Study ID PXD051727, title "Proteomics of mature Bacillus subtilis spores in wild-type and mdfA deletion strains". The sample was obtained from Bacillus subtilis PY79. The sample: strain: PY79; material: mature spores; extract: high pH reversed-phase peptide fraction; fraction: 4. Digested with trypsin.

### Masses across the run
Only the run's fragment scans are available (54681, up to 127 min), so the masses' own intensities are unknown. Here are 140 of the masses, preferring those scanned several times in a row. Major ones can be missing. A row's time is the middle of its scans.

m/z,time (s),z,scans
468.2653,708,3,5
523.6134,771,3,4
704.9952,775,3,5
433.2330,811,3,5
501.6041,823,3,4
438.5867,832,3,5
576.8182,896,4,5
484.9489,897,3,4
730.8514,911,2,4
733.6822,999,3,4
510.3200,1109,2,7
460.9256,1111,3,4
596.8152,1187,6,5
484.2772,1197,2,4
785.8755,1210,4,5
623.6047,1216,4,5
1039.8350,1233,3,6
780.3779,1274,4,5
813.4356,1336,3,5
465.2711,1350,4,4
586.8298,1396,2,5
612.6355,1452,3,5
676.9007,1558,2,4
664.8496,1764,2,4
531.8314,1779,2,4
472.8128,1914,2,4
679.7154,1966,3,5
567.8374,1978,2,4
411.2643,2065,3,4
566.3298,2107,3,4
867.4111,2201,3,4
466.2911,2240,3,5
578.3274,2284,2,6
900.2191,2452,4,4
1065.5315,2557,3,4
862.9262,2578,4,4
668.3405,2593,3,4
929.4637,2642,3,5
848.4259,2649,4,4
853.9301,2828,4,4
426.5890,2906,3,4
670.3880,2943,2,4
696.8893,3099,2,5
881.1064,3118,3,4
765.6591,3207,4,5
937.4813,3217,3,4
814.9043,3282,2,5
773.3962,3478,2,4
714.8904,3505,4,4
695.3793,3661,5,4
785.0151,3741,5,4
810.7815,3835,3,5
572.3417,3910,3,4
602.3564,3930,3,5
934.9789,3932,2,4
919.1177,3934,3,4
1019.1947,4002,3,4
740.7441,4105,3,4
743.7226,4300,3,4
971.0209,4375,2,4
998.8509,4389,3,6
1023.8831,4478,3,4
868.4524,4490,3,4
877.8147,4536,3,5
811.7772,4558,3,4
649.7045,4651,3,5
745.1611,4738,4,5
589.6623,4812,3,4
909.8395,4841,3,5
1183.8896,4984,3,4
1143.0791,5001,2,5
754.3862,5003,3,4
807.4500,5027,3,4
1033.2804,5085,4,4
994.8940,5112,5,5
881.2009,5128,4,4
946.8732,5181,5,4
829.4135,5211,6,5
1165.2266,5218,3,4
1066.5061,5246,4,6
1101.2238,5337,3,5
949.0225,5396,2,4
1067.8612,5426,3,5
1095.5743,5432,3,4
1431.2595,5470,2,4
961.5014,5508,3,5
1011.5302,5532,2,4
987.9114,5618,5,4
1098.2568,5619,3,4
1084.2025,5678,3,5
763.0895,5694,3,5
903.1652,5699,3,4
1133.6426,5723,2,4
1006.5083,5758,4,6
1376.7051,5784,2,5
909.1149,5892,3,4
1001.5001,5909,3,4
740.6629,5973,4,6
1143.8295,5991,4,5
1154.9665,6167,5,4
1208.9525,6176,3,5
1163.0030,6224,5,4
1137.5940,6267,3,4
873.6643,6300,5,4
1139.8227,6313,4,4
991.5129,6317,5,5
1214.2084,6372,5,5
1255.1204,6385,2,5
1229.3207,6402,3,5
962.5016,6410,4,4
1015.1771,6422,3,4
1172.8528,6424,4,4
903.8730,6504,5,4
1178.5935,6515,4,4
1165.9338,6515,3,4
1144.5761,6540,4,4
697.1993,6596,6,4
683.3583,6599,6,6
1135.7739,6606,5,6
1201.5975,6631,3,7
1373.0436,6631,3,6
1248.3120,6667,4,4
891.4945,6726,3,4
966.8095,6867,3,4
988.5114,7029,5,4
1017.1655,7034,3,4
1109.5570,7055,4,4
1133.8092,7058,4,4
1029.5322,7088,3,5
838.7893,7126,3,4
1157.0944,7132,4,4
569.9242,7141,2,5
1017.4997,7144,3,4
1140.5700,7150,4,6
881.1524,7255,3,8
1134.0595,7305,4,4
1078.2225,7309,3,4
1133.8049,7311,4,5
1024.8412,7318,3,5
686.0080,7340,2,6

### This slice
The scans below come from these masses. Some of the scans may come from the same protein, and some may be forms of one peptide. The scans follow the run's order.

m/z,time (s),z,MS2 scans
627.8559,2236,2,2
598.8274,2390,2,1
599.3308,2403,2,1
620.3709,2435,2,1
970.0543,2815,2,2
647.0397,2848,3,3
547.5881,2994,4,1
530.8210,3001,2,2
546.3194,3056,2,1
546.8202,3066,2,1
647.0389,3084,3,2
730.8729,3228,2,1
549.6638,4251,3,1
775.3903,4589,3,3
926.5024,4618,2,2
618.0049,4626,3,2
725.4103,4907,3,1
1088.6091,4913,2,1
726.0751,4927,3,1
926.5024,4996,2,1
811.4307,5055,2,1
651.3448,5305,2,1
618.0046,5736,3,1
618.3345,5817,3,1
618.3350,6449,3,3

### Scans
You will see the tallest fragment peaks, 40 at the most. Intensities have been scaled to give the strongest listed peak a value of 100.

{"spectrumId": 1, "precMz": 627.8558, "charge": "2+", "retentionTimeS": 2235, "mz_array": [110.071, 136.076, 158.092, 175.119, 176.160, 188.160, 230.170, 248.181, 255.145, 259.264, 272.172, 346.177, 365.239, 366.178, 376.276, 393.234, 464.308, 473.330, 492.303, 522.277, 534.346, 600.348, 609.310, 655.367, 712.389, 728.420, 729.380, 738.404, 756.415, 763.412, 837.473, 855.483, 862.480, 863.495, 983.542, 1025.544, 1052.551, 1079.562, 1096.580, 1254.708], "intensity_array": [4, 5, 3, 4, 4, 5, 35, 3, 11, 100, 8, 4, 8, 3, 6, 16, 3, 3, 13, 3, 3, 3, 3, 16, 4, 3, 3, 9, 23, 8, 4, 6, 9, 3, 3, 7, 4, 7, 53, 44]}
Hits:
* [TMT6plex]-YVYTVQPR (very strong)
Source protein: Putative sporulation-specific glycosylase YdhD (ydhD, O05495)
Fragment annotation: 1254.708 (precursor), 230.170 (intact tag), 756.415 (b4), 655.367 (b3), 393.234 (b1), 492.303 (b2), 255.145 (y2-NH3), 738.404 (b4-H2O), 862.480 (y7), 365.239 (a1), 763.412 (y6), 272.172 (y2), 855.483 (b5), 136.076 (imm. Y), 175.119 (y1), 837.473 (b5-H2O), 600.348 (y5), 983.542 (b6), 158.092 (y1-NH3), 728.420 (a4), 464.308 (a2)

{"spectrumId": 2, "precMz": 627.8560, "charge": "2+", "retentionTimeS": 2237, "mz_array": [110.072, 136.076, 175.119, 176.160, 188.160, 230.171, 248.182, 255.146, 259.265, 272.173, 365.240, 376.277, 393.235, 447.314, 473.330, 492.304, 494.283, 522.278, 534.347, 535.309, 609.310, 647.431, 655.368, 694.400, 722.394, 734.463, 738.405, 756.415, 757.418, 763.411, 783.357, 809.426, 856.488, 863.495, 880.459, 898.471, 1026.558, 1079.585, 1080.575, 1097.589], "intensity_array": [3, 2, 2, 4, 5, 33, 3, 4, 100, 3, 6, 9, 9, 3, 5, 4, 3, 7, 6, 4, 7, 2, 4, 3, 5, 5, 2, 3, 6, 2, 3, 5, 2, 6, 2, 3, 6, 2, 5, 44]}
Same precursor as scan 1 and at about the same time. Recurring here: that scan's b1, b2, b3, b4, y1, y2 and y6.
Hits:
* [TMT6plex]-YVYTVQPR (moderate)
Source protein: Putative sporulation-specific glycosylase YdhD (ydhD, O05495), if the peptide is right
Fragment annotation: 230.171 (intact tag), 393.235 (b1), 365.240 (a1), 492.304 (b2), 255.146 (y2-NH3), 655.368 (b3), 756.415 (b4), 272.173 (y2), 738.405 (b4-H2O), 175.119 (y1), 136.076 (imm. Y), 763.411 (y6)

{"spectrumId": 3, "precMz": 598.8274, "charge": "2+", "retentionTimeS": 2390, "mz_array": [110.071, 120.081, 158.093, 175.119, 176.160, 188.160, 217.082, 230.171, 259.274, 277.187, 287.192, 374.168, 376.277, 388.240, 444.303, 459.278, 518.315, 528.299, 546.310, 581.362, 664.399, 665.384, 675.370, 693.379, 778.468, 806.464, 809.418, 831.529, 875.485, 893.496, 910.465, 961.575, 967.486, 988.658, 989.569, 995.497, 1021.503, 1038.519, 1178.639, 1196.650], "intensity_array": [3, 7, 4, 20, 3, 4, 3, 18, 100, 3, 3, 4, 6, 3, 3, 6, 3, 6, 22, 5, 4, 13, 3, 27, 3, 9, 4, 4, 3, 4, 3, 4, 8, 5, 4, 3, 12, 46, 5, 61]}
Hits:
* [TMT6plex]-GTASFLSER (very strong)
Source protein: Dihydrolipoyl dehydrogenase (acoL, O34324)
Fragment annotation: 1196.650 (precursor), 693.379 (b5), 546.310 (b4), 175.119 (y1), 230.171 (intact tag), 665.384 (a5), 806.464 (b6), 120.081 (imm. F), 459.278 (b3), 528.299 (b4-H2O), 893.496 (b7), 158.093 (y1-NH3), 809.418 (y7), 374.168 (y3-NH3), 875.485 (b7-H2O), 675.370 (b5-H2O), 910.465 (y8), 388.240 (b2), 778.468 (a6), 287.192 (b1), 518.315 (a4)

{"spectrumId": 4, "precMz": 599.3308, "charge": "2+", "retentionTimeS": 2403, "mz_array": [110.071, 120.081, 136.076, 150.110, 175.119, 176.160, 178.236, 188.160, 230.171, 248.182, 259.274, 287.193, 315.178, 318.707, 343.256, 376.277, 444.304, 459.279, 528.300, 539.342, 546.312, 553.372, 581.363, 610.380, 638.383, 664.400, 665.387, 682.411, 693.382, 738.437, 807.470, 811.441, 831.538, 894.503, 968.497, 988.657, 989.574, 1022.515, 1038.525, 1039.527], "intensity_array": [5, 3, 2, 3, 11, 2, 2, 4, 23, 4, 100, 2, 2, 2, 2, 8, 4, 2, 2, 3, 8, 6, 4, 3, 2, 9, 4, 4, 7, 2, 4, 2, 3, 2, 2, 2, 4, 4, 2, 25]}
Hits:
* [TMT6plex]-GTASFLSER isolated at M+1 (moderate)
Source protein: Dihydrolipoyl dehydrogenase (acoL, O34324), if the peptide is right
Fragment annotation: 230.171 (intact tag), 175.119 (y1), 546.312 (b4), 693.382 (b5), 665.387 (a5), 120.081 (imm. F), 459.279 (b3), 528.300 (b4-H2O), 287.193 (b1)

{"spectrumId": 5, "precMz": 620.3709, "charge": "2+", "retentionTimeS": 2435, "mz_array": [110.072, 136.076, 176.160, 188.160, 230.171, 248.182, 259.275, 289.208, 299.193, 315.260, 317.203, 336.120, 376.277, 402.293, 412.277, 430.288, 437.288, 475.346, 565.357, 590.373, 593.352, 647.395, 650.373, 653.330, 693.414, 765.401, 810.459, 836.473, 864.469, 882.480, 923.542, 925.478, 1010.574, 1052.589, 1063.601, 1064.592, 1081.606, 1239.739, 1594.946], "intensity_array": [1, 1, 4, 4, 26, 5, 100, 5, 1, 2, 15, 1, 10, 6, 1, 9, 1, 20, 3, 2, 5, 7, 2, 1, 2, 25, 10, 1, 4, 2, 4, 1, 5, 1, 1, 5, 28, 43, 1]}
Hits:
* [TMT6plex]-SIYGDVK[TMT6plex] (very strong)
Source protein: Dihydrolipoyl dehydrogenase (acoL, O34324)
Fragment annotation: 1239.739 (precursor), 230.171 (intact tag), 765.401 (b5), 475.346 (y2), 317.203 (b1), 376.277 (y1), 810.459 (y5), 430.288 (b2), 647.395 (y4), 402.293 (a2), 593.352 (b3), 289.208 (a1), 923.542 (y6), 864.469 (b6), 565.357 (a3), 650.373 (b4), 590.373 (y3), 412.277 (b2-H2O), 336.120 (internal YGD), 836.473 (a6), 136.076 (imm. Y)

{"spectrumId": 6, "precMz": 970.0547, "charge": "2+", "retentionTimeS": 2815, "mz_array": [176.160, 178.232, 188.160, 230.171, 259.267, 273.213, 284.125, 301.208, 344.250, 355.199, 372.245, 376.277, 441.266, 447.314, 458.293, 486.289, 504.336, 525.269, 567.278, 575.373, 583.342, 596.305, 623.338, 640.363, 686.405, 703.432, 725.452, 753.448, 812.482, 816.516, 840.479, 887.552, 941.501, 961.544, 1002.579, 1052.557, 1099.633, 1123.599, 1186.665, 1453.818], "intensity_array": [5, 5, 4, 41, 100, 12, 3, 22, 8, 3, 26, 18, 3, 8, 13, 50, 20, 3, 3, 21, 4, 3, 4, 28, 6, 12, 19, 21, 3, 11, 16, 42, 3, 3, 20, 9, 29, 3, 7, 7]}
Hits:
* [TMT6plex]-AANPGISPN[Deamidated]ALQAGAK[TMT6plex] (very strong)
Source protein: Putative sporulation-specific glycosylase YdhD (ydhD, O05495)
Fragment annotation: 486.289 (b3), 887.552 (y7), 230.171 (intact tag), 1099.633 (y9), 640.363 (b5), 372.245 (b2), 301.208 (b1), 575.373 (y4), 753.448 (b6), 504.336 (y3), 1002.579 (y8), 725.452 (a6), 376.277 (y1), 840.479 (b7), 458.293 (a3), 273.213 (a1), 703.432 (y5), 816.516 (y6), 1052.557 (b9), 447.314 (y2), 344.250 (a2), 1453.818 (y13), 1186.665 (y10), 686.405 (y5-NH3), 583.342 (b4), 623.338 (b5-NH3), 355.199 (internal PGIS), 812.482 (a7), 525.269 (internal PN[Deamidated]ALQ), 1123.599 (b10), 284.125 (internal PN[Deamidated]A), 961.544 (precursor-NH3²⁺), 567.278 (internal PGISPN[Deamidated]), 596.305 (internal PN[Deamidated]ALQA)

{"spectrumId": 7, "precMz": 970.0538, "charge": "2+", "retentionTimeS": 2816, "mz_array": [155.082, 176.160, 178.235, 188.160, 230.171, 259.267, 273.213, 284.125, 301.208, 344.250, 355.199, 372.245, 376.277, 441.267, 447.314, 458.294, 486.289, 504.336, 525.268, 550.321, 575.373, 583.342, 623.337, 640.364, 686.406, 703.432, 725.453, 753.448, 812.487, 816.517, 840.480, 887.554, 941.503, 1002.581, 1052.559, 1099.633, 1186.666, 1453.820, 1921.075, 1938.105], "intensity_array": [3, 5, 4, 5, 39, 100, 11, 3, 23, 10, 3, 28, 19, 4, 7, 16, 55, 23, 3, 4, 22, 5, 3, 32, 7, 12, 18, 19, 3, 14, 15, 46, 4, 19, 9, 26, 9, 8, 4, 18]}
The same precursor as scan 6 and at about the same time. The peaks in common include scan 6's y4, y5, y6, y7, y8, y9, y10 and y13.
Hits:
* [TMT6plex]-AANPGISPN[Deamidated]ALQAGAK[TMT6plex] (very strong)
Source protein: Putative sporulation-specific glycosylase YdhD (ydhD, O05495)
Fragment annotation: 486.289 (b3), 887.554 (y7), 230.171 (intact tag), 640.364 (b5), 372.245 (b2), 1099.633 (y9), 504.336 (y3), 301.208 (b1), 575.373 (y4), 376.277 (y1), 1002.581 (y8), 753.448 (b6), 725.453 (a6), 458.294 (a3), 840.480 (b7), 816.517 (y6), 703.432 (y5), 273.213 (a1), 344.250 (a2), 1052.559 (b9), 1186.666 (y10), 1453.820 (y13), 447.314 (y2), 686.406 (y5-NH3), 583.342 (b4), 550.321 (y9²⁺), 623.337 (b5-NH3), 525.268 (internal PN[Deamidated]ALQ), 284.125 (internal PN[Deamidated]A), 155.082 (internal PG), 812.487 (a7), 355.199 (internal PGIS)

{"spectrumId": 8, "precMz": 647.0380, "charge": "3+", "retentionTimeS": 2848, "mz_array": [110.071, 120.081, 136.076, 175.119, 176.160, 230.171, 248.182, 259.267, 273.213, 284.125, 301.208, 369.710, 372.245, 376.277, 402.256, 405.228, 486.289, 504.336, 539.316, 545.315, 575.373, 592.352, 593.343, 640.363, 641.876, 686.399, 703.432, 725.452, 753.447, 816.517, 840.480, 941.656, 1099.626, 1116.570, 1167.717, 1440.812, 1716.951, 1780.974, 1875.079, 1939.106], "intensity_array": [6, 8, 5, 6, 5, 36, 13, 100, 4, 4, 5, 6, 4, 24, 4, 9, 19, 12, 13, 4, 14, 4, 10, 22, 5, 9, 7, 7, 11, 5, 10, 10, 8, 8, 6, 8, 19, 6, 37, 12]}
The same neutral mass as scan 7, in a different charge state. Recurring here: scan 7's b6, b7, y1, y3, y4, y5, y6 and y9.
Hits:
* [TMT6plex]-AANPGISPN[Deamidated]ALQAGAK[TMT6plex] (strong)
Source protein: Putative sporulation-specific glycosylase YdhD (ydhD, O05495)
Fragment annotation: 230.171 (intact tag), 376.277 (y1), 640.363 (b5), 486.289 (b3), 575.373 (y4), 1939.106 (precursor), 504.336 (y3), 753.447 (b6), 840.480 (b7), 686.399 (y5-NH3), 1099.626 (y9), 703.432 (y5), 725.452 (a6), 301.208 (b1), 816.517 (y6), 284.125 (internal PN[Deamidated]A), 273.213 (a1), 372.245 (b2)

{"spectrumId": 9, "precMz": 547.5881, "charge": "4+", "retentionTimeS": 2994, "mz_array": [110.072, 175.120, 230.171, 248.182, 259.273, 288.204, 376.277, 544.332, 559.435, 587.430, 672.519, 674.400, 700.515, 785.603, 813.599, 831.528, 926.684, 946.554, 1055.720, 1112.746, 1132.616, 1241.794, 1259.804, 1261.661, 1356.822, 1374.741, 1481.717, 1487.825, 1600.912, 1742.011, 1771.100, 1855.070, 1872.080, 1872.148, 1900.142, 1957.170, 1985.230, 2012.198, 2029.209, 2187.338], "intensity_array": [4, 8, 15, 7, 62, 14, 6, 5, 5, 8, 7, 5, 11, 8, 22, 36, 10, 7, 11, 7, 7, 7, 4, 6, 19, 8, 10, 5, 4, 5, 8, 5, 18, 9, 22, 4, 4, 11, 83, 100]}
Hits:
* [TMT6plex]-K[TMT6plex]LLIEGEN[Deamidated]GK[TMT6plex]EIR (very strong)
Source protein: Dihydrolipoyl dehydrogenase (acoL, O34324)
Fragment annotation: 2187.338 (precursor), 831.528 (y5), 813.599 (b3), 1900.142 (b11), 1356.822 (b8), 230.171 (intact tag), 288.204 (y2), 1055.720 (b5), 700.515 (b2), 926.684 (b4), 1872.148 (a11), 1771.100 (b10), 1374.741 (y10), 785.603 (a3), 175.120 (y1), 587.430 (b1), 1132.616 (y8), 672.519 (a2), 1112.746 (b6), 946.554 (y6), 1241.794 (b7), 1261.661 (y9), 544.332 (internal GK[TMT6plex]E), 559.435 (a1), 1487.825 (y11), 1600.912 (y12)

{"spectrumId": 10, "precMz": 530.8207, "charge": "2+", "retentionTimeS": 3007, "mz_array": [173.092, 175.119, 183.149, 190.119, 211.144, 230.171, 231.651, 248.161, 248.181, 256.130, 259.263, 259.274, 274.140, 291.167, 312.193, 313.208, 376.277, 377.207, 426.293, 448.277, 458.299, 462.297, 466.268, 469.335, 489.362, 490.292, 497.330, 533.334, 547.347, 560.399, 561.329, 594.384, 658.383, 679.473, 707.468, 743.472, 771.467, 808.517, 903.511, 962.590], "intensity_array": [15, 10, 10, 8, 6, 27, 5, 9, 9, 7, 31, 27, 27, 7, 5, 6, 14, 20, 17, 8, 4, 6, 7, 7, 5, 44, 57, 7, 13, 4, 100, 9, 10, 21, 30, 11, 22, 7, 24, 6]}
Hits:
* [TMT6plex]-AFVPLER (strong)
Source protein: Putative sporulation-specific glycosylase YdhD (ydhD, O05495)
Fragment annotation: 230.171 (intact tag), 547.347 (b3), 175.119 (y1), 448.277 (b2)

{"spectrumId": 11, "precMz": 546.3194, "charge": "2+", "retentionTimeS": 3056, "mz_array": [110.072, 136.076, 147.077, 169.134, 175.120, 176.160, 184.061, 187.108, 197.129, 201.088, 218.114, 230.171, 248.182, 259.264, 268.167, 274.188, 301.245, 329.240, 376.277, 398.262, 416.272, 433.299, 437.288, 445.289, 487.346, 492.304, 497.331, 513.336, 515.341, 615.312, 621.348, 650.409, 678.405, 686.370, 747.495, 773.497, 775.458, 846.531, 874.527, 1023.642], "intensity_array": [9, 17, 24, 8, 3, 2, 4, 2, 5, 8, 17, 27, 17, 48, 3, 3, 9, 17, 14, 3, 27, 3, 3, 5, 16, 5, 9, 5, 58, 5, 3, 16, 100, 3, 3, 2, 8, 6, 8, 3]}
Hits:
* [TMT6plex]-VSVYPVAQ (very strong)
Source protein: Large ribosomal subunit protein bL27 (rpmA, P05657)
Fragment annotation: 678.405 (b4), 515.341 (b3), 230.171 (intact tag), 416.272 (b2), 147.077 (y1), 218.114 (y2), 136.076 (imm. Y), 329.240 (b1), 487.346 (a3), 650.409 (a4), 497.331 (b3-H2O), 301.245 (a1), 201.088 (y2-NH3), 169.134 (internal PV-CO), 775.458 (b5), 874.527 (b6), 846.531 (a6), 197.129 (internal PV), 398.262 (b2-H2O), 268.167 (internal PVA), 187.108 (internal SV)

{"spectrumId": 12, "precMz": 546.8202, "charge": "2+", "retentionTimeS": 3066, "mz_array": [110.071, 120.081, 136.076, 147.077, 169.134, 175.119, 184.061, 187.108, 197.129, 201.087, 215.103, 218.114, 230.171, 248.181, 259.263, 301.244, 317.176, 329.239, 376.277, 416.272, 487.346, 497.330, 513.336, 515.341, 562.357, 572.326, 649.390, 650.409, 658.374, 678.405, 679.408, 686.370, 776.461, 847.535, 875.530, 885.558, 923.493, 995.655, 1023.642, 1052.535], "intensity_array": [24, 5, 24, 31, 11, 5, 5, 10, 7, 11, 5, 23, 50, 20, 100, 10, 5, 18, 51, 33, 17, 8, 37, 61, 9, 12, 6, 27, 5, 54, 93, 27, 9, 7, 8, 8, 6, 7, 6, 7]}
Hits:
* [TMT6plex]-VSVYPVAQ isolated at M+1 (very strong)
Source protein: Large ribosomal subunit protein bL27 (rpmA, P05657)
Fragment annotation: 679.408 (b4 iso1), 515.341 (b3), 678.405 (b4), 230.171 (intact tag), 416.272 (b2), 147.077 (y1), 650.409 (a4), 136.076 (imm. Y), 218.114 (y2), 329.239 (b1), 487.346 (a3), 201.087 (y2-NH3), 301.244 (a1), 497.330 (b3-H2O)

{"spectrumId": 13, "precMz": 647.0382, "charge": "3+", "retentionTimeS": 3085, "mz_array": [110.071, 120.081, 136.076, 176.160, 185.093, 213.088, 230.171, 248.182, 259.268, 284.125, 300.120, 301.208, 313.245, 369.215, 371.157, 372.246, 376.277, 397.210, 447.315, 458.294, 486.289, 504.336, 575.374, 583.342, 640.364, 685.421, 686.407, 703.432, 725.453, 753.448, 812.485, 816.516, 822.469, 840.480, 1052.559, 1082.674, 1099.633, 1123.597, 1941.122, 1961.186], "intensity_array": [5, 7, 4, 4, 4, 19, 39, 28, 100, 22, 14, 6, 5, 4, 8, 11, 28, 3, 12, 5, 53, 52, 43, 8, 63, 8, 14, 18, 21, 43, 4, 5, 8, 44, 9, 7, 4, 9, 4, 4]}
Same neutral mass as scan 7, at another charge, but 4 min later. Recurring here: that scan's b9, y1, y2, y3, y4, y5, y6 and y9.
Hits:
* [TMT6plex]-AANPGISPN[Deamidated]ALQAGAK[TMT6plex] (very strong)
Source protein: Putative sporulation-specific glycosylase YdhD (ydhD, O05495)
Fragment annotation: 640.364 (b5), 486.289 (b3), 504.336 (y3), 840.480 (b7), 575.374 (y4), 753.448 (b6), 230.171 (intact tag), 376.277 (y1), 284.125 (internal PN[Deamidated]A), 725.453 (a6), 213.088 (internal PN[Deamidated]), 703.432 (y5), 300.120 (internal SPN[Deamidated]), 686.407 (y5-NH3), 447.315 (y2), 372.246 (b2), 1052.559 (b9), 1123.597 (b10), 583.342 (b4), 822.469 (b7-H2O), 371.157 (internal SPN[Deamidated]A), 301.208 (b1), 458.294 (a3), 816.516 (y6), 185.093 (internal SP), 1099.633 (y9), 812.485 (a7), 397.210 (internal PN[Deamidated]AL)

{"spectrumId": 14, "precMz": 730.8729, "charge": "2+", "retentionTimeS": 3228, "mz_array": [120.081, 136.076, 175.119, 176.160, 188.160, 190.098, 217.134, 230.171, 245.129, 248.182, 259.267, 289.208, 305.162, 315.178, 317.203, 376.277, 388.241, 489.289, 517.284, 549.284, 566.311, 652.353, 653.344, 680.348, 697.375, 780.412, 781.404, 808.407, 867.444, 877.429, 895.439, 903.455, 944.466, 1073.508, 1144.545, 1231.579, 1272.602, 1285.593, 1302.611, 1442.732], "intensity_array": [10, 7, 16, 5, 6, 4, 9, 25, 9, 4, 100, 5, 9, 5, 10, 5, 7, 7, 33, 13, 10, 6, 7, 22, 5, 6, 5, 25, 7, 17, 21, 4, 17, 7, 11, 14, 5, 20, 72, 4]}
Hits:
* [TMT6plex]-SAEYQSPFFR (very strong)
Source protein: Putative sporulation-specific glycosylase YdhD (ydhD, O05495)
Fragment annotation: 517.284 (b3), 230.171 (intact tag), 808.407 (b5), 680.348 (b4), 895.439 (b6), 944.466 (y7), 877.429 (b6-H2O), 175.119 (y1), 549.284 (y4-NH3), 1144.545 (y9), 566.311 (y4), 317.203 (b1), 120.081 (imm. F), 305.162 (y2-NH3), 245.129 (internal PF), 217.134 (internal PF-CO), 136.076 (imm. Y), 867.444 (a6), 388.241 (b2), 653.344 (y5), 1073.508 (y8), 489.289 (a3), 652.353 (a4), 780.412 (a5), 289.208 (a1), 781.404 (y6)

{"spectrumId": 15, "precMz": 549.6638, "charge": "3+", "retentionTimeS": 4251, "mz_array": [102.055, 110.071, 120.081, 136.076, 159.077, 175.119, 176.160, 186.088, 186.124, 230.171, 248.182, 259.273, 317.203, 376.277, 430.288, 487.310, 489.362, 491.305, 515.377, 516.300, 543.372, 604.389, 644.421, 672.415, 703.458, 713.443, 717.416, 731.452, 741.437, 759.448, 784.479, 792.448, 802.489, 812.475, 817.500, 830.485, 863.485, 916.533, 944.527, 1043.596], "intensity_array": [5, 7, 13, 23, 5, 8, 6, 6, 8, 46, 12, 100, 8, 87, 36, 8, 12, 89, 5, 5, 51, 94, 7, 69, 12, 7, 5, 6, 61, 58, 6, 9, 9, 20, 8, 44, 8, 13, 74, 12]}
Hits:
* [TMT6plex]-SLLESANVLDK[TMT6plex] (very strong)
Source protein: Dihydrolipoyl dehydrogenase (acoL, O34324)
Fragment annotation: 604.389 (y3), 491.305 (y2), 376.277 (y1), 944.527 (b7), 672.415 (b4), 741.437 (b5-H2O), 759.448 (b5), 543.372 (b3), 230.171 (intact tag), 830.485 (b6), 430.288 (b2), 812.475 (b6-H2O), 916.533 (a7), 1043.596 (b8), 703.458 (y4), 802.489 (a6), 317.203 (b1), 817.500 (y5), 644.421 (a4), 731.452 (a5), 186.088 (internal AN), 159.077 (internal SA), 102.055 (imm. E), 515.377 (a3)

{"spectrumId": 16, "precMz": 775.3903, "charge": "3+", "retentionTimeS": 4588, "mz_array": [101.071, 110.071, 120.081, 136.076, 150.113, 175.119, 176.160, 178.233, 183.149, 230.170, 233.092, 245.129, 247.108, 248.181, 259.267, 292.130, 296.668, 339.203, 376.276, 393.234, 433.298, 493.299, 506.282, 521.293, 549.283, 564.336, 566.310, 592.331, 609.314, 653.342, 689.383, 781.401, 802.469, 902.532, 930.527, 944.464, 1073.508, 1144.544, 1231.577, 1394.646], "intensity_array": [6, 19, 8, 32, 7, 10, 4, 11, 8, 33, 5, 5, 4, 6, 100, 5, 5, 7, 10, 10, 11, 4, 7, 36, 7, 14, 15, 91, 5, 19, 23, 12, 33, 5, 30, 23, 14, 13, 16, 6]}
Against scan 14, the neutral mass is about 863.42 Da heavier. Recurring here: that scan's y1, y4, y5, y6, y7, y8 and y9.
Hits:
* [TMT6plex]-YQAPIQYSAEYQSPFFR (very strong)
Source protein: Putative sporulation-specific glycosylase YdhD (ydhD, O05495)
Fragment annotation: 592.331 (b3), 521.293 (b2), 230.170 (intact tag), 802.469 (b5), 136.076 (imm. Y), 930.527 (b6), 689.383 (b4), 944.464 (y7), 653.342 (y5), 1231.577 (y10), 566.310 (y4), 564.336 (a3), 1073.508 (y8), 1144.544 (y9), 781.401 (y6), 175.119 (y1), 393.234 (b1), 120.081 (imm. F), 339.203 (internal PIQ), 549.283 (y4-NH3), 1394.646 (y11), 101.071 (imm. Q), 902.532 (a6), 292.130 (internal QY), 245.129 (internal PF), 493.299 (a2)

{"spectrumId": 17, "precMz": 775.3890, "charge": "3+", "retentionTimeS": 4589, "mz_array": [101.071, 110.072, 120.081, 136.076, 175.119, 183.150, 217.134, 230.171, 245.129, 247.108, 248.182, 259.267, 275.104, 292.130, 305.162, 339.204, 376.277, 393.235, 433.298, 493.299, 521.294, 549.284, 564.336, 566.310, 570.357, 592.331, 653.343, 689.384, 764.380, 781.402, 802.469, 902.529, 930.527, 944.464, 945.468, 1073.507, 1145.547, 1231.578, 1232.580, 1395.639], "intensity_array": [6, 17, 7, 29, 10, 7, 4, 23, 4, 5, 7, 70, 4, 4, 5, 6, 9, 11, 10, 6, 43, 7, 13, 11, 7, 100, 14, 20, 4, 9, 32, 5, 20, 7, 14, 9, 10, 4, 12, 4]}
The same precursor as scan 16 and at about the same time. Recurring here: scan 16's b6, y1, y4, y5, y6, y7, y8 and y10.
Hits:
* [TMT6plex]-YQAPIQYSAEYQSPFFR (very strong)
Source protein: Putative sporulation-specific glycosylase YdhD (ydhD, O05495)
Fragment annotation: 592.331 (b3), 521.294 (b2), 802.469 (b5), 136.076 (imm. Y), 230.171 (intact tag), 930.527 (b6), 689.384 (b4), 653.343 (y5), 564.336 (a3), 393.235 (b1), 566.310 (y4), 175.119 (y1), 1073.507 (y8), 781.402 (y6), 944.464 (y7), 549.284 (y4-NH3), 120.081 (imm. F), 339.204 (internal PIQ), 101.071 (imm. Q), 493.299 (a2), 902.529 (a6), 305.162 (y2-NH3), 217.134 (internal PF-CO), 245.129 (internal PF), 764.380 (y6-NH3), 292.130 (internal QY), 1231.578 (y10)

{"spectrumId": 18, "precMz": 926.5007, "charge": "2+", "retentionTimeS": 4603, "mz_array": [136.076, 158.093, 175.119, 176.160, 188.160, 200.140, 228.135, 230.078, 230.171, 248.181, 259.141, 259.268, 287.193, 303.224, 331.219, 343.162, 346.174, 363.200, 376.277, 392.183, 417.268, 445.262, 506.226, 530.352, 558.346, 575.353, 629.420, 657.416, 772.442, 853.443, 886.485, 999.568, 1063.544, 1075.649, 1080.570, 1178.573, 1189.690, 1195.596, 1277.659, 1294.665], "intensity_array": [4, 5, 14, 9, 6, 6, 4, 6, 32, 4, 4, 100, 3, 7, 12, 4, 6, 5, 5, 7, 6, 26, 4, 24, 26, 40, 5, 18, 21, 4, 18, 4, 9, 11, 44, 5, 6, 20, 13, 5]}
Hits:
* [TMT6plex]-TNLVN[Deamidated]NIYN[Deamidated]LVSTR (very strong)
Source protein: a variant or close relative of Putative sporulation-specific glycosylase YdhD (ydhD, O05495)
Fragment annotation: 1080.570 (y9), 575.353 (y5), 230.171 (intact tag), 558.346 (b3), 445.262 (b2), 530.352 (a3), 772.442 (b5), 1195.596 (y10), 657.416 (b4), 886.485 (b6), 175.119 (y1), 1277.659 (b9), 331.219 (b1), 1063.544 (y9-NH3), 392.183 (internal IYN[Deamidated]), 303.224 (a1), 230.078 (internal N[Deamidated]N), 417.268 (a2), 200.140 (internal NL-CO), 346.174 (y3-NH3), 1294.665 (y11), 1178.573 (y10-NH3), 629.420 (a4), 363.200 (y3), 158.093 (y1-NH3), 506.226 (internal N[Deamidated]NIY), 999.568 (b7), 259.141 (y2-NH3), 228.135 (internal NL), 136.076 (imm. Y), 853.443 (y7), 343.162 (internal N[Deamidated]NI)

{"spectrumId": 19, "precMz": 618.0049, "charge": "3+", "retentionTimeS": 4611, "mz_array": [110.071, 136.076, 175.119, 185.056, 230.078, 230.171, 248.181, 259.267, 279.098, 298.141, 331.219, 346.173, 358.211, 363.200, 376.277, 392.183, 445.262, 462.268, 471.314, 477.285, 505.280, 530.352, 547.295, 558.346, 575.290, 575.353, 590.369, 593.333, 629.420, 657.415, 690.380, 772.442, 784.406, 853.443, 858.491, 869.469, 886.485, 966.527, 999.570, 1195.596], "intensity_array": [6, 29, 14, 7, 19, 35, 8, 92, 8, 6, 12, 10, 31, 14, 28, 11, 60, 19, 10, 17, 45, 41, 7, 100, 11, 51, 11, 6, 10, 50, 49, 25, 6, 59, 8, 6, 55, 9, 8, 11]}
The same neutral mass as scan 18, in a different charge state and at about the same time. The peaks in common include that scan's b5, b6, b7, y1, y3, y5, y7 and y10.
Hits:
* [TMT6plex]-TNLVN[Deamidated]NIYN[Deamidated]LVSTR (strong)
Source protein: a variant or close relative of Putative sporulation-specific glycosylase YdhD (ydhD, O05495)
Fragment annotation: 558.346 (b3), 445.262 (b2), 853.443 (y7), 886.485 (b6), 575.353 (y5), 657.415 (b4), 690.380 (y6), 530.352 (a3), 230.171 (intact tag), 136.076 (imm. Y), 772.442 (b5), 230.078 (internal N[Deamidated]N), 462.268 (y4), 175.119 (y1), 363.200 (y3), 331.219 (b1), 1195.596 (y10), 392.183 (internal IYN[Deamidated]), 629.420 (a4), 346.173 (y3-NH3), 966.527 (y8), 279.098 (internal YN[Deamidated]), 999.570 (b7), 858.491 (a6)

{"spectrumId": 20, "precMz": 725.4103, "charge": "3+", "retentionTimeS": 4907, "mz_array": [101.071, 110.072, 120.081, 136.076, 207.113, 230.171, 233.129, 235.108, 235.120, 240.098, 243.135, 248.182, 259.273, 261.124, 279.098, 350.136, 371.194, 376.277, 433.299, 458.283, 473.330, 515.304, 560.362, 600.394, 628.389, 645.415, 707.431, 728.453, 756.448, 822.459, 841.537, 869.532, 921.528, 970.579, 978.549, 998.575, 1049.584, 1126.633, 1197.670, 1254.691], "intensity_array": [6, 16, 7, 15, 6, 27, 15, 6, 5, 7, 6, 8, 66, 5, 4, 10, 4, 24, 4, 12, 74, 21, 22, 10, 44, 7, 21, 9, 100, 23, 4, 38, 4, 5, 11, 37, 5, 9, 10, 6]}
Hits:
* [TMT6plex]-LNGLQLEQAGVDFSPK[TMT6plex] (very strong)
Source protein: a variant or close relative of Dihydrolipoyl dehydrogenase (acoL, O34324)
Fragment annotation: 473.330 (y2), 230.171 (intact tag), 376.277 (y1), 822.459 (y5), 560.362 (y3), 707.431 (y4), 978.549 (y7), 350.136 (internal DFS), 120.081 (imm. F), 101.071 (imm. Q), 1049.584 (y8), 371.194 (internal QLE), 921.528 (y6)

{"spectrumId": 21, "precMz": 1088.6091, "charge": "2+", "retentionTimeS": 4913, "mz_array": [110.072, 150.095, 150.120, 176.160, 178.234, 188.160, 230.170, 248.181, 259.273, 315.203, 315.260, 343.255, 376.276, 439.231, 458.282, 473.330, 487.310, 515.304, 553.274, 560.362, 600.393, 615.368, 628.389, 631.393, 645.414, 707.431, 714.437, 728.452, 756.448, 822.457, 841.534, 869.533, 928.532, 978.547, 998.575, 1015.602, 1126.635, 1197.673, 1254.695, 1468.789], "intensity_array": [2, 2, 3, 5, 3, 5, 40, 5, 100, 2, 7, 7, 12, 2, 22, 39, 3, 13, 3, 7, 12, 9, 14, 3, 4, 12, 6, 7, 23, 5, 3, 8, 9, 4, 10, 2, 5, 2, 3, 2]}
Hits:
* [TMT6plex]-LDGLQLEQAGVDFSPK[TMT6plex] isolated at M+1 (very strong)
Source protein: Dihydrolipoyl dehydrogenase (acoL, O34324)
Fragment annotation: 230.170 (intact tag), 473.330 (y2), 756.448 (b5), 458.282 (b2), 628.389 (b4), 515.304 (b3), 707.431 (y4), 600.393 (a4), 376.276 (y1), 998.575 (b7), 869.533 (b6), 315.260 (a1), 560.362 (y3), 728.452 (a5), 343.255 (b1), 1126.635 (b8), 822.457 (y5), 978.547 (y7), 1254.695 (b10), 841.534 (a6), 487.310 (a3), 1468.789 (b12), 1197.673 (b9)

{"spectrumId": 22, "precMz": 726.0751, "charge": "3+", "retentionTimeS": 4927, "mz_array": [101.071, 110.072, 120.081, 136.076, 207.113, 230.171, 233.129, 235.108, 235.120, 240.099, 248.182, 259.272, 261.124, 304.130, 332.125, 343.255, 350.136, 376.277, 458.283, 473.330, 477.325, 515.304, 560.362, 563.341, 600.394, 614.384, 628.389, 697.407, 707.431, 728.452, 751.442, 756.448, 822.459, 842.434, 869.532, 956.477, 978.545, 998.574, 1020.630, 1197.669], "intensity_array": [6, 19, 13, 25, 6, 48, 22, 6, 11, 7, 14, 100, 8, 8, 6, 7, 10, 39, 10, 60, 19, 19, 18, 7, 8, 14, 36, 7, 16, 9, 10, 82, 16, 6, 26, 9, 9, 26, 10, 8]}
Hits:
* [TMT6plex]-LDGLQLEQAGVDFSPK[TMT6plex] isolated at M+1 (very strong)
Source protein: Dihydrolipoyl dehydrogenase (acoL, O34324)
Fragment annotation: 756.448 (b5), 473.330 (y2), 230.171 (intact tag), 376.277 (y1), 628.389 (b4), 998.574 (b7), 869.532 (b6), 515.304 (b3), 560.362 (y3), 707.431 (y4), 822.459 (y5), 120.081 (imm. F), 458.283 (b2), 350.136 (internal DFS), 728.452 (a5), 978.545 (y7), 600.394 (a4), 1197.669 (b9), 343.255 (b1), 332.125 (internal DFS-H2O), 235.108 (internal FS), 101.071 (imm. Q), 207.113 (internal FS-CO)

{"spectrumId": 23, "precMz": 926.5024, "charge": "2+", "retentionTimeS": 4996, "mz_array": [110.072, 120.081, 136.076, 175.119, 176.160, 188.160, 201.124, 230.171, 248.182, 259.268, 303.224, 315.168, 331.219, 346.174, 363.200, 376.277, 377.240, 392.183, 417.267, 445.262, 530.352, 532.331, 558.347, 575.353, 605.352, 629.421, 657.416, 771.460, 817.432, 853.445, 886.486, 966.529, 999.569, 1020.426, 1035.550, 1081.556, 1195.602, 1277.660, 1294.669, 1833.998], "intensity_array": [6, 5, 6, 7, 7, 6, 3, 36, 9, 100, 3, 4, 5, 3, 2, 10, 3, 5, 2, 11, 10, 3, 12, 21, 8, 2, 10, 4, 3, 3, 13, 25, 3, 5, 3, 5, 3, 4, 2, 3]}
The same neutral mass as scan 19, at another charge, but 6 min later. A modification may sit on another residue here, which would move the fragments between the two sites. Recurring here: scan 19's b6, b7, y1, y3, y5, y7, y8 and y10.
Hits:
* [TMT6plex]-TNLVNN[Deamidated]IYN[Deamidated]LVSTR (very strong)
Source protein: a variant or close relative of Putative sporulation-specific glycosylase YdhD (ydhD, O05495)
Fragment annotation: 230.171 (intact tag), 966.529 (y8), 575.353 (y5), 886.486 (b6), 558.347 (b3), 445.262 (b2), 657.416 (b4), 530.352 (a3), 175.119 (y1), 136.076 (imm. Y), 331.219 (b1), 392.183 (internal N[Deamidated]IY), 1081.556 (y9), 771.460 (b5), 1277.660 (b9), 853.445 (y7), 999.569 (b7), 1195.602 (y10), 303.224 (a1), 346.174 (y3-NH3), 1294.669 (y11), 629.421 (a4), 417.267 (a2), 363.200 (y3)

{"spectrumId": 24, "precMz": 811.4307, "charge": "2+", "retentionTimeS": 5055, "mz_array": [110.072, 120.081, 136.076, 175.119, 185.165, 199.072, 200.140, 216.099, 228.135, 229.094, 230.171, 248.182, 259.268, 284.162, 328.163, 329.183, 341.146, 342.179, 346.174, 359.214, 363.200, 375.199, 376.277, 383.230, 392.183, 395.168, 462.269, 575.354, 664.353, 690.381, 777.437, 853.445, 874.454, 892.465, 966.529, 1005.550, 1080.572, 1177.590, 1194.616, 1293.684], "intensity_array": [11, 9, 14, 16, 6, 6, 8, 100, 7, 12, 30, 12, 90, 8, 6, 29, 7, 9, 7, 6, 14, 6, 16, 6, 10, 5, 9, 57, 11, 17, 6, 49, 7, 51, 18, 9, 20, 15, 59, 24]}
Hits:
* TNLVNNIYDLVSTR (very strong)
Source protein: Putative sporulation-specific glycosylase YdhD (ydhD, O05495)
Fragment annotation: 216.099 (b2), 1194.616 (y10), 575.354 (y5), 853.445 (y7), 329.183 (b3), 1293.684 (y11), 1080.572 (y9), 966.529 (y8), 690.381 (y6), 175.119 (y1), 1177.590 (y10-NH3), 136.076 (imm. Y), 363.200 (y3), 229.094 (internal NN), 392.183 (internal IYD), 462.269 (y4), 342.179 (internal NNI), 200.140 (internal NL-CO), 346.174 (y3-NH3), 228.135 (internal NL), 328.163 (internal VNN), 199.072 (b2-NH3)

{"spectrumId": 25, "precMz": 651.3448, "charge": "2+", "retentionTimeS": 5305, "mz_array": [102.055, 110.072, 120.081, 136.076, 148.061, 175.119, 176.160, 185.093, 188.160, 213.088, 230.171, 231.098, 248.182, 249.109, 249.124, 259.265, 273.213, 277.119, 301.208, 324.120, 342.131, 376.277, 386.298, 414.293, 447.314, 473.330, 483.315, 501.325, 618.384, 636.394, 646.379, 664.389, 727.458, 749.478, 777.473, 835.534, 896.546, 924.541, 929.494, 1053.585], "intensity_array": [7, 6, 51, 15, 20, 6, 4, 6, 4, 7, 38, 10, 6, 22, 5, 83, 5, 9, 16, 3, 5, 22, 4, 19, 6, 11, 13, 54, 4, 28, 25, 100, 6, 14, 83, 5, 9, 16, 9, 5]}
Hits:
* [TMT6plex]-ALSYLFETE (very strong)
Source protein: Uncharacterized protein YtoQ (ytoQ, O34305)
Fragment annotation: 664.389 (b4), 777.473 (b5), 501.325 (b3), 120.081 (imm. F), 230.171 (intact tag), 636.394 (a4), 646.379 (b4-H2O), 249.109 (y2), 148.061 (y1), 414.293 (b2), 924.541 (b6), 301.208 (b1), 136.076 (imm. Y), 749.478 (a5), 483.315 (b3-H2O), 473.330 (a3), 231.098 (y2-H2O), 277.119 (internal FE), 896.546 (a6), 102.055 (imm. E), 249.124 (internal FE-CO), 1053.585 (b7), 273.213 (a1), 386.298 (a2)

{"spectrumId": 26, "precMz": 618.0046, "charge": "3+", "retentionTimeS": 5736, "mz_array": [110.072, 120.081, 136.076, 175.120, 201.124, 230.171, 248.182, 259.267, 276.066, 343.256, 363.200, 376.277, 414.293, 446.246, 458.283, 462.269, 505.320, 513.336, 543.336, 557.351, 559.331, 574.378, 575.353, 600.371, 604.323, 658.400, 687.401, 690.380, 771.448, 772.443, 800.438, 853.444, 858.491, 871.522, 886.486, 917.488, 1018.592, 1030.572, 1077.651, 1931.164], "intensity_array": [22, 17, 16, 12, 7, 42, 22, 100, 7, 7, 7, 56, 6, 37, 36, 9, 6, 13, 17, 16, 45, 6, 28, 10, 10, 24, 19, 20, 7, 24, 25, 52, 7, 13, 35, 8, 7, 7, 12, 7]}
The same precursor as scan 19, but 19 min later. A modification may sit on another residue here, which would move the fragments between the two sites. Recurring here: scan 19's b5, b6, y1, y3, y4, y5, y6 and y7.
Hits:
* [TMT6plex]-TN[Deamidated]LVNNIYN[Deamidated]LVSTR (very strong)
Source protein: a variant or close relative of Putative sporulation-specific glycosylase YdhD (ydhD, O05495)
Fragment annotation: 853.444 (y7), 559.331 (b3), 230.171 (intact tag), 446.246 (b2), 886.486 (b6), 575.353 (y5), 658.400 (b4), 772.443 (b5), 690.380 (y6), 136.076 (imm. Y), 175.120 (y1), 462.269 (y4), 858.491 (a6), 363.200 (y3)

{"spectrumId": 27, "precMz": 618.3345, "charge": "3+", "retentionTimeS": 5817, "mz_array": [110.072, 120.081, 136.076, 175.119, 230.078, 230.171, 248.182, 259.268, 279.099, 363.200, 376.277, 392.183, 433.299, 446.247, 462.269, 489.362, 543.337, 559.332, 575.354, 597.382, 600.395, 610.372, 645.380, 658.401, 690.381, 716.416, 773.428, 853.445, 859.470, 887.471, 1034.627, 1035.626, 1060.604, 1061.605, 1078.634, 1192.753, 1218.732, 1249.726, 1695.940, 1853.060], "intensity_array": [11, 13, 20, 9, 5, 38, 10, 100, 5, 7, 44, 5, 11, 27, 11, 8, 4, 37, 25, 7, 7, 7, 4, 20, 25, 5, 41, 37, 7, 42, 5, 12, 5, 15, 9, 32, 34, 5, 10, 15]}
Against scan 24, the neutral mass is about 231.13 Da heavier. The peaks in common include scan 24's y1, y3, y4, y5, y6 and y7.
Hits:
* [TMT6plex]-TN[Deamidated]LVN[Deamidated]NIYDLVSTR (strong)
Source protein: Putative sporulation-specific glycosylase YdhD (ydhD, O05495)
Fragment annotation: 887.471 (b6), 773.428 (b5), 230.171 (intact tag), 559.332 (b3), 853.445 (y7), 446.247 (b2), 575.354 (y5), 690.381 (y6), 136.076 (imm. Y), 658.401 (b4), 462.269 (y4), 175.119 (y1), 859.470 (a6), 363.200 (y3), 279.099 (internal YD), 230.078 (internal N[Deamidated]N), 392.183 (internal IYD)

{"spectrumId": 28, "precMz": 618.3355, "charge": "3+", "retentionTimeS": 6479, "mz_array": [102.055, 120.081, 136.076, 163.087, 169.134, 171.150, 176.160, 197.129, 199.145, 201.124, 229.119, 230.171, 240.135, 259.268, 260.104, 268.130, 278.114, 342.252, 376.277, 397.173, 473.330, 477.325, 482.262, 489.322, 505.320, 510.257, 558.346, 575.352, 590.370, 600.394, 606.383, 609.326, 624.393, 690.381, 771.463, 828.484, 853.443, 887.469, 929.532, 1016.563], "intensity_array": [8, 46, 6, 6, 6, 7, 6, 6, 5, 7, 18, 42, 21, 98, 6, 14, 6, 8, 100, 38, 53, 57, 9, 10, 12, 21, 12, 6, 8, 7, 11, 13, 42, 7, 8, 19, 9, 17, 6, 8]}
Same precursor as scan 27, but 11 min later. A modification may sit on another residue here, which would move the fragments between the two sites. Recurring here: scan 27's b6, y5, y6 and y7.
Hits:
* [TMT6plex]-TNLVN[Deamidated]N[Deamidated]IYDLVSTR (weak)
Source protein: Putative sporulation-specific glycosylase YdhD (ydhD, O05495), if the peptide is right
Fragment annotation: 230.171 (intact tag), 887.469 (b6), 558.346 (b3), 853.443 (y7), 690.381 (y6), 136.076 (imm. Y), 575.352 (y5)

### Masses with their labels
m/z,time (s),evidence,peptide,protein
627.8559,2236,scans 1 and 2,[TMT6plex]-YVYTVQPR,ydhD
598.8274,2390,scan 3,[TMT6plex]-GTASFLSER,acoL
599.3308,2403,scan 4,[TMT6plex]-GTASFLSER isolated at M+1 (uncertain),"acoL, if the peptide is right"
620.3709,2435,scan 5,[TMT6plex]-SIYGDVK[TMT6plex],acoL
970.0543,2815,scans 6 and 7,[TMT6plex]-AANPGISPN[Deamidated]ALQAGAK[TMT6plex],ydhD
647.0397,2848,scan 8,[TMT6plex]-AANPGISPN[Deamidated]ALQAGAK[TMT6plex],ydhD
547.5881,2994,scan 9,[TMT6plex]-K[TMT6plex]LLIEGEN[Deamidated]GK[TMT6plex]EIR,acoL
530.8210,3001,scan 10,[TMT6plex]-AFVPLER,ydhD
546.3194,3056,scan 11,[TMT6plex]-VSVYPVAQ,rpmA
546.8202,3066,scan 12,[TMT6plex]-VSVYPVAQ isolated at M+1,rpmA
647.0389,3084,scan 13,[TMT6plex]-AANPGISPN[Deamidated]ALQAGAK[TMT6plex],ydhD
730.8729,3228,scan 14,[TMT6plex]-SAEYQSPFFR,ydhD
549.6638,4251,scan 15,[TMT6plex]-SLLESANVLDK[TMT6plex],acoL
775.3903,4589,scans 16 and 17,[TMT6plex]-YQAPIQYSAEYQSPFFR,ydhD
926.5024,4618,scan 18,[TMT6plex]-TNLVN[Deamidated]NIYN[Deamidated]LVSTR,a variant or close relative of ydhD
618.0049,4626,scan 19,[TMT6plex]-TNLVN[Deamidated]NIYN[Deamidated]LVSTR,a variant or close relative of ydhD
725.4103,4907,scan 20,[TMT6plex]-LNGLQLEQAGVDFSPK[TMT6plex],a variant or close relative of acoL
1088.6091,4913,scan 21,[TMT6plex]-LDGLQLEQAGVDFSPK[TMT6plex] isolated at M+1,acoL
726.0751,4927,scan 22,[TMT6plex]-LDGLQLEQAGVDFSPK[TMT6plex] isolated at M+1,acoL
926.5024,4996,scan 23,[TMT6plex]-TNLVNN[Deamidated]IYN[Deamidated]LVSTR,a variant or close relative of ydhD
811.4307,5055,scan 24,TNLVNNIYDLVSTR,ydhD
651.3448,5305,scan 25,[TMT6plex]-ALSYLFETE,ytoQ
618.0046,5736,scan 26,[TMT6plex]-TN[Deamidated]LVNNIYN[Deamidated]LVSTR,a variant or close relative of ydhD
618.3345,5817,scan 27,[TMT6plex]-TN[Deamidated]LVN[Deamidated]NIYDLVSTR,ydhD
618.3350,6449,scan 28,[TMT6plex]-TNLVN[Deamidated]N[Deamidated]IYDLVSTR (uncertain),"ydhD, if the peptide is right"

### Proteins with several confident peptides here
- Scans 1, 6, 7, 8, 10, 13, 14, 16, 17, 18, 19, 23, 24, 26 and 27: 7 peptides of Putative sporulation-specific glycosylase YdhD (ydhD, O05495) or of its close relatives. Scans 2 and 28 may belong here too.
- Scans 3, 5, 9, 15, 20, 21 and 22: 6 peptides of Dihydrolipoyl dehydrogenase (acoL, O34324) or of its close relatives. Scan 4 may belong here too.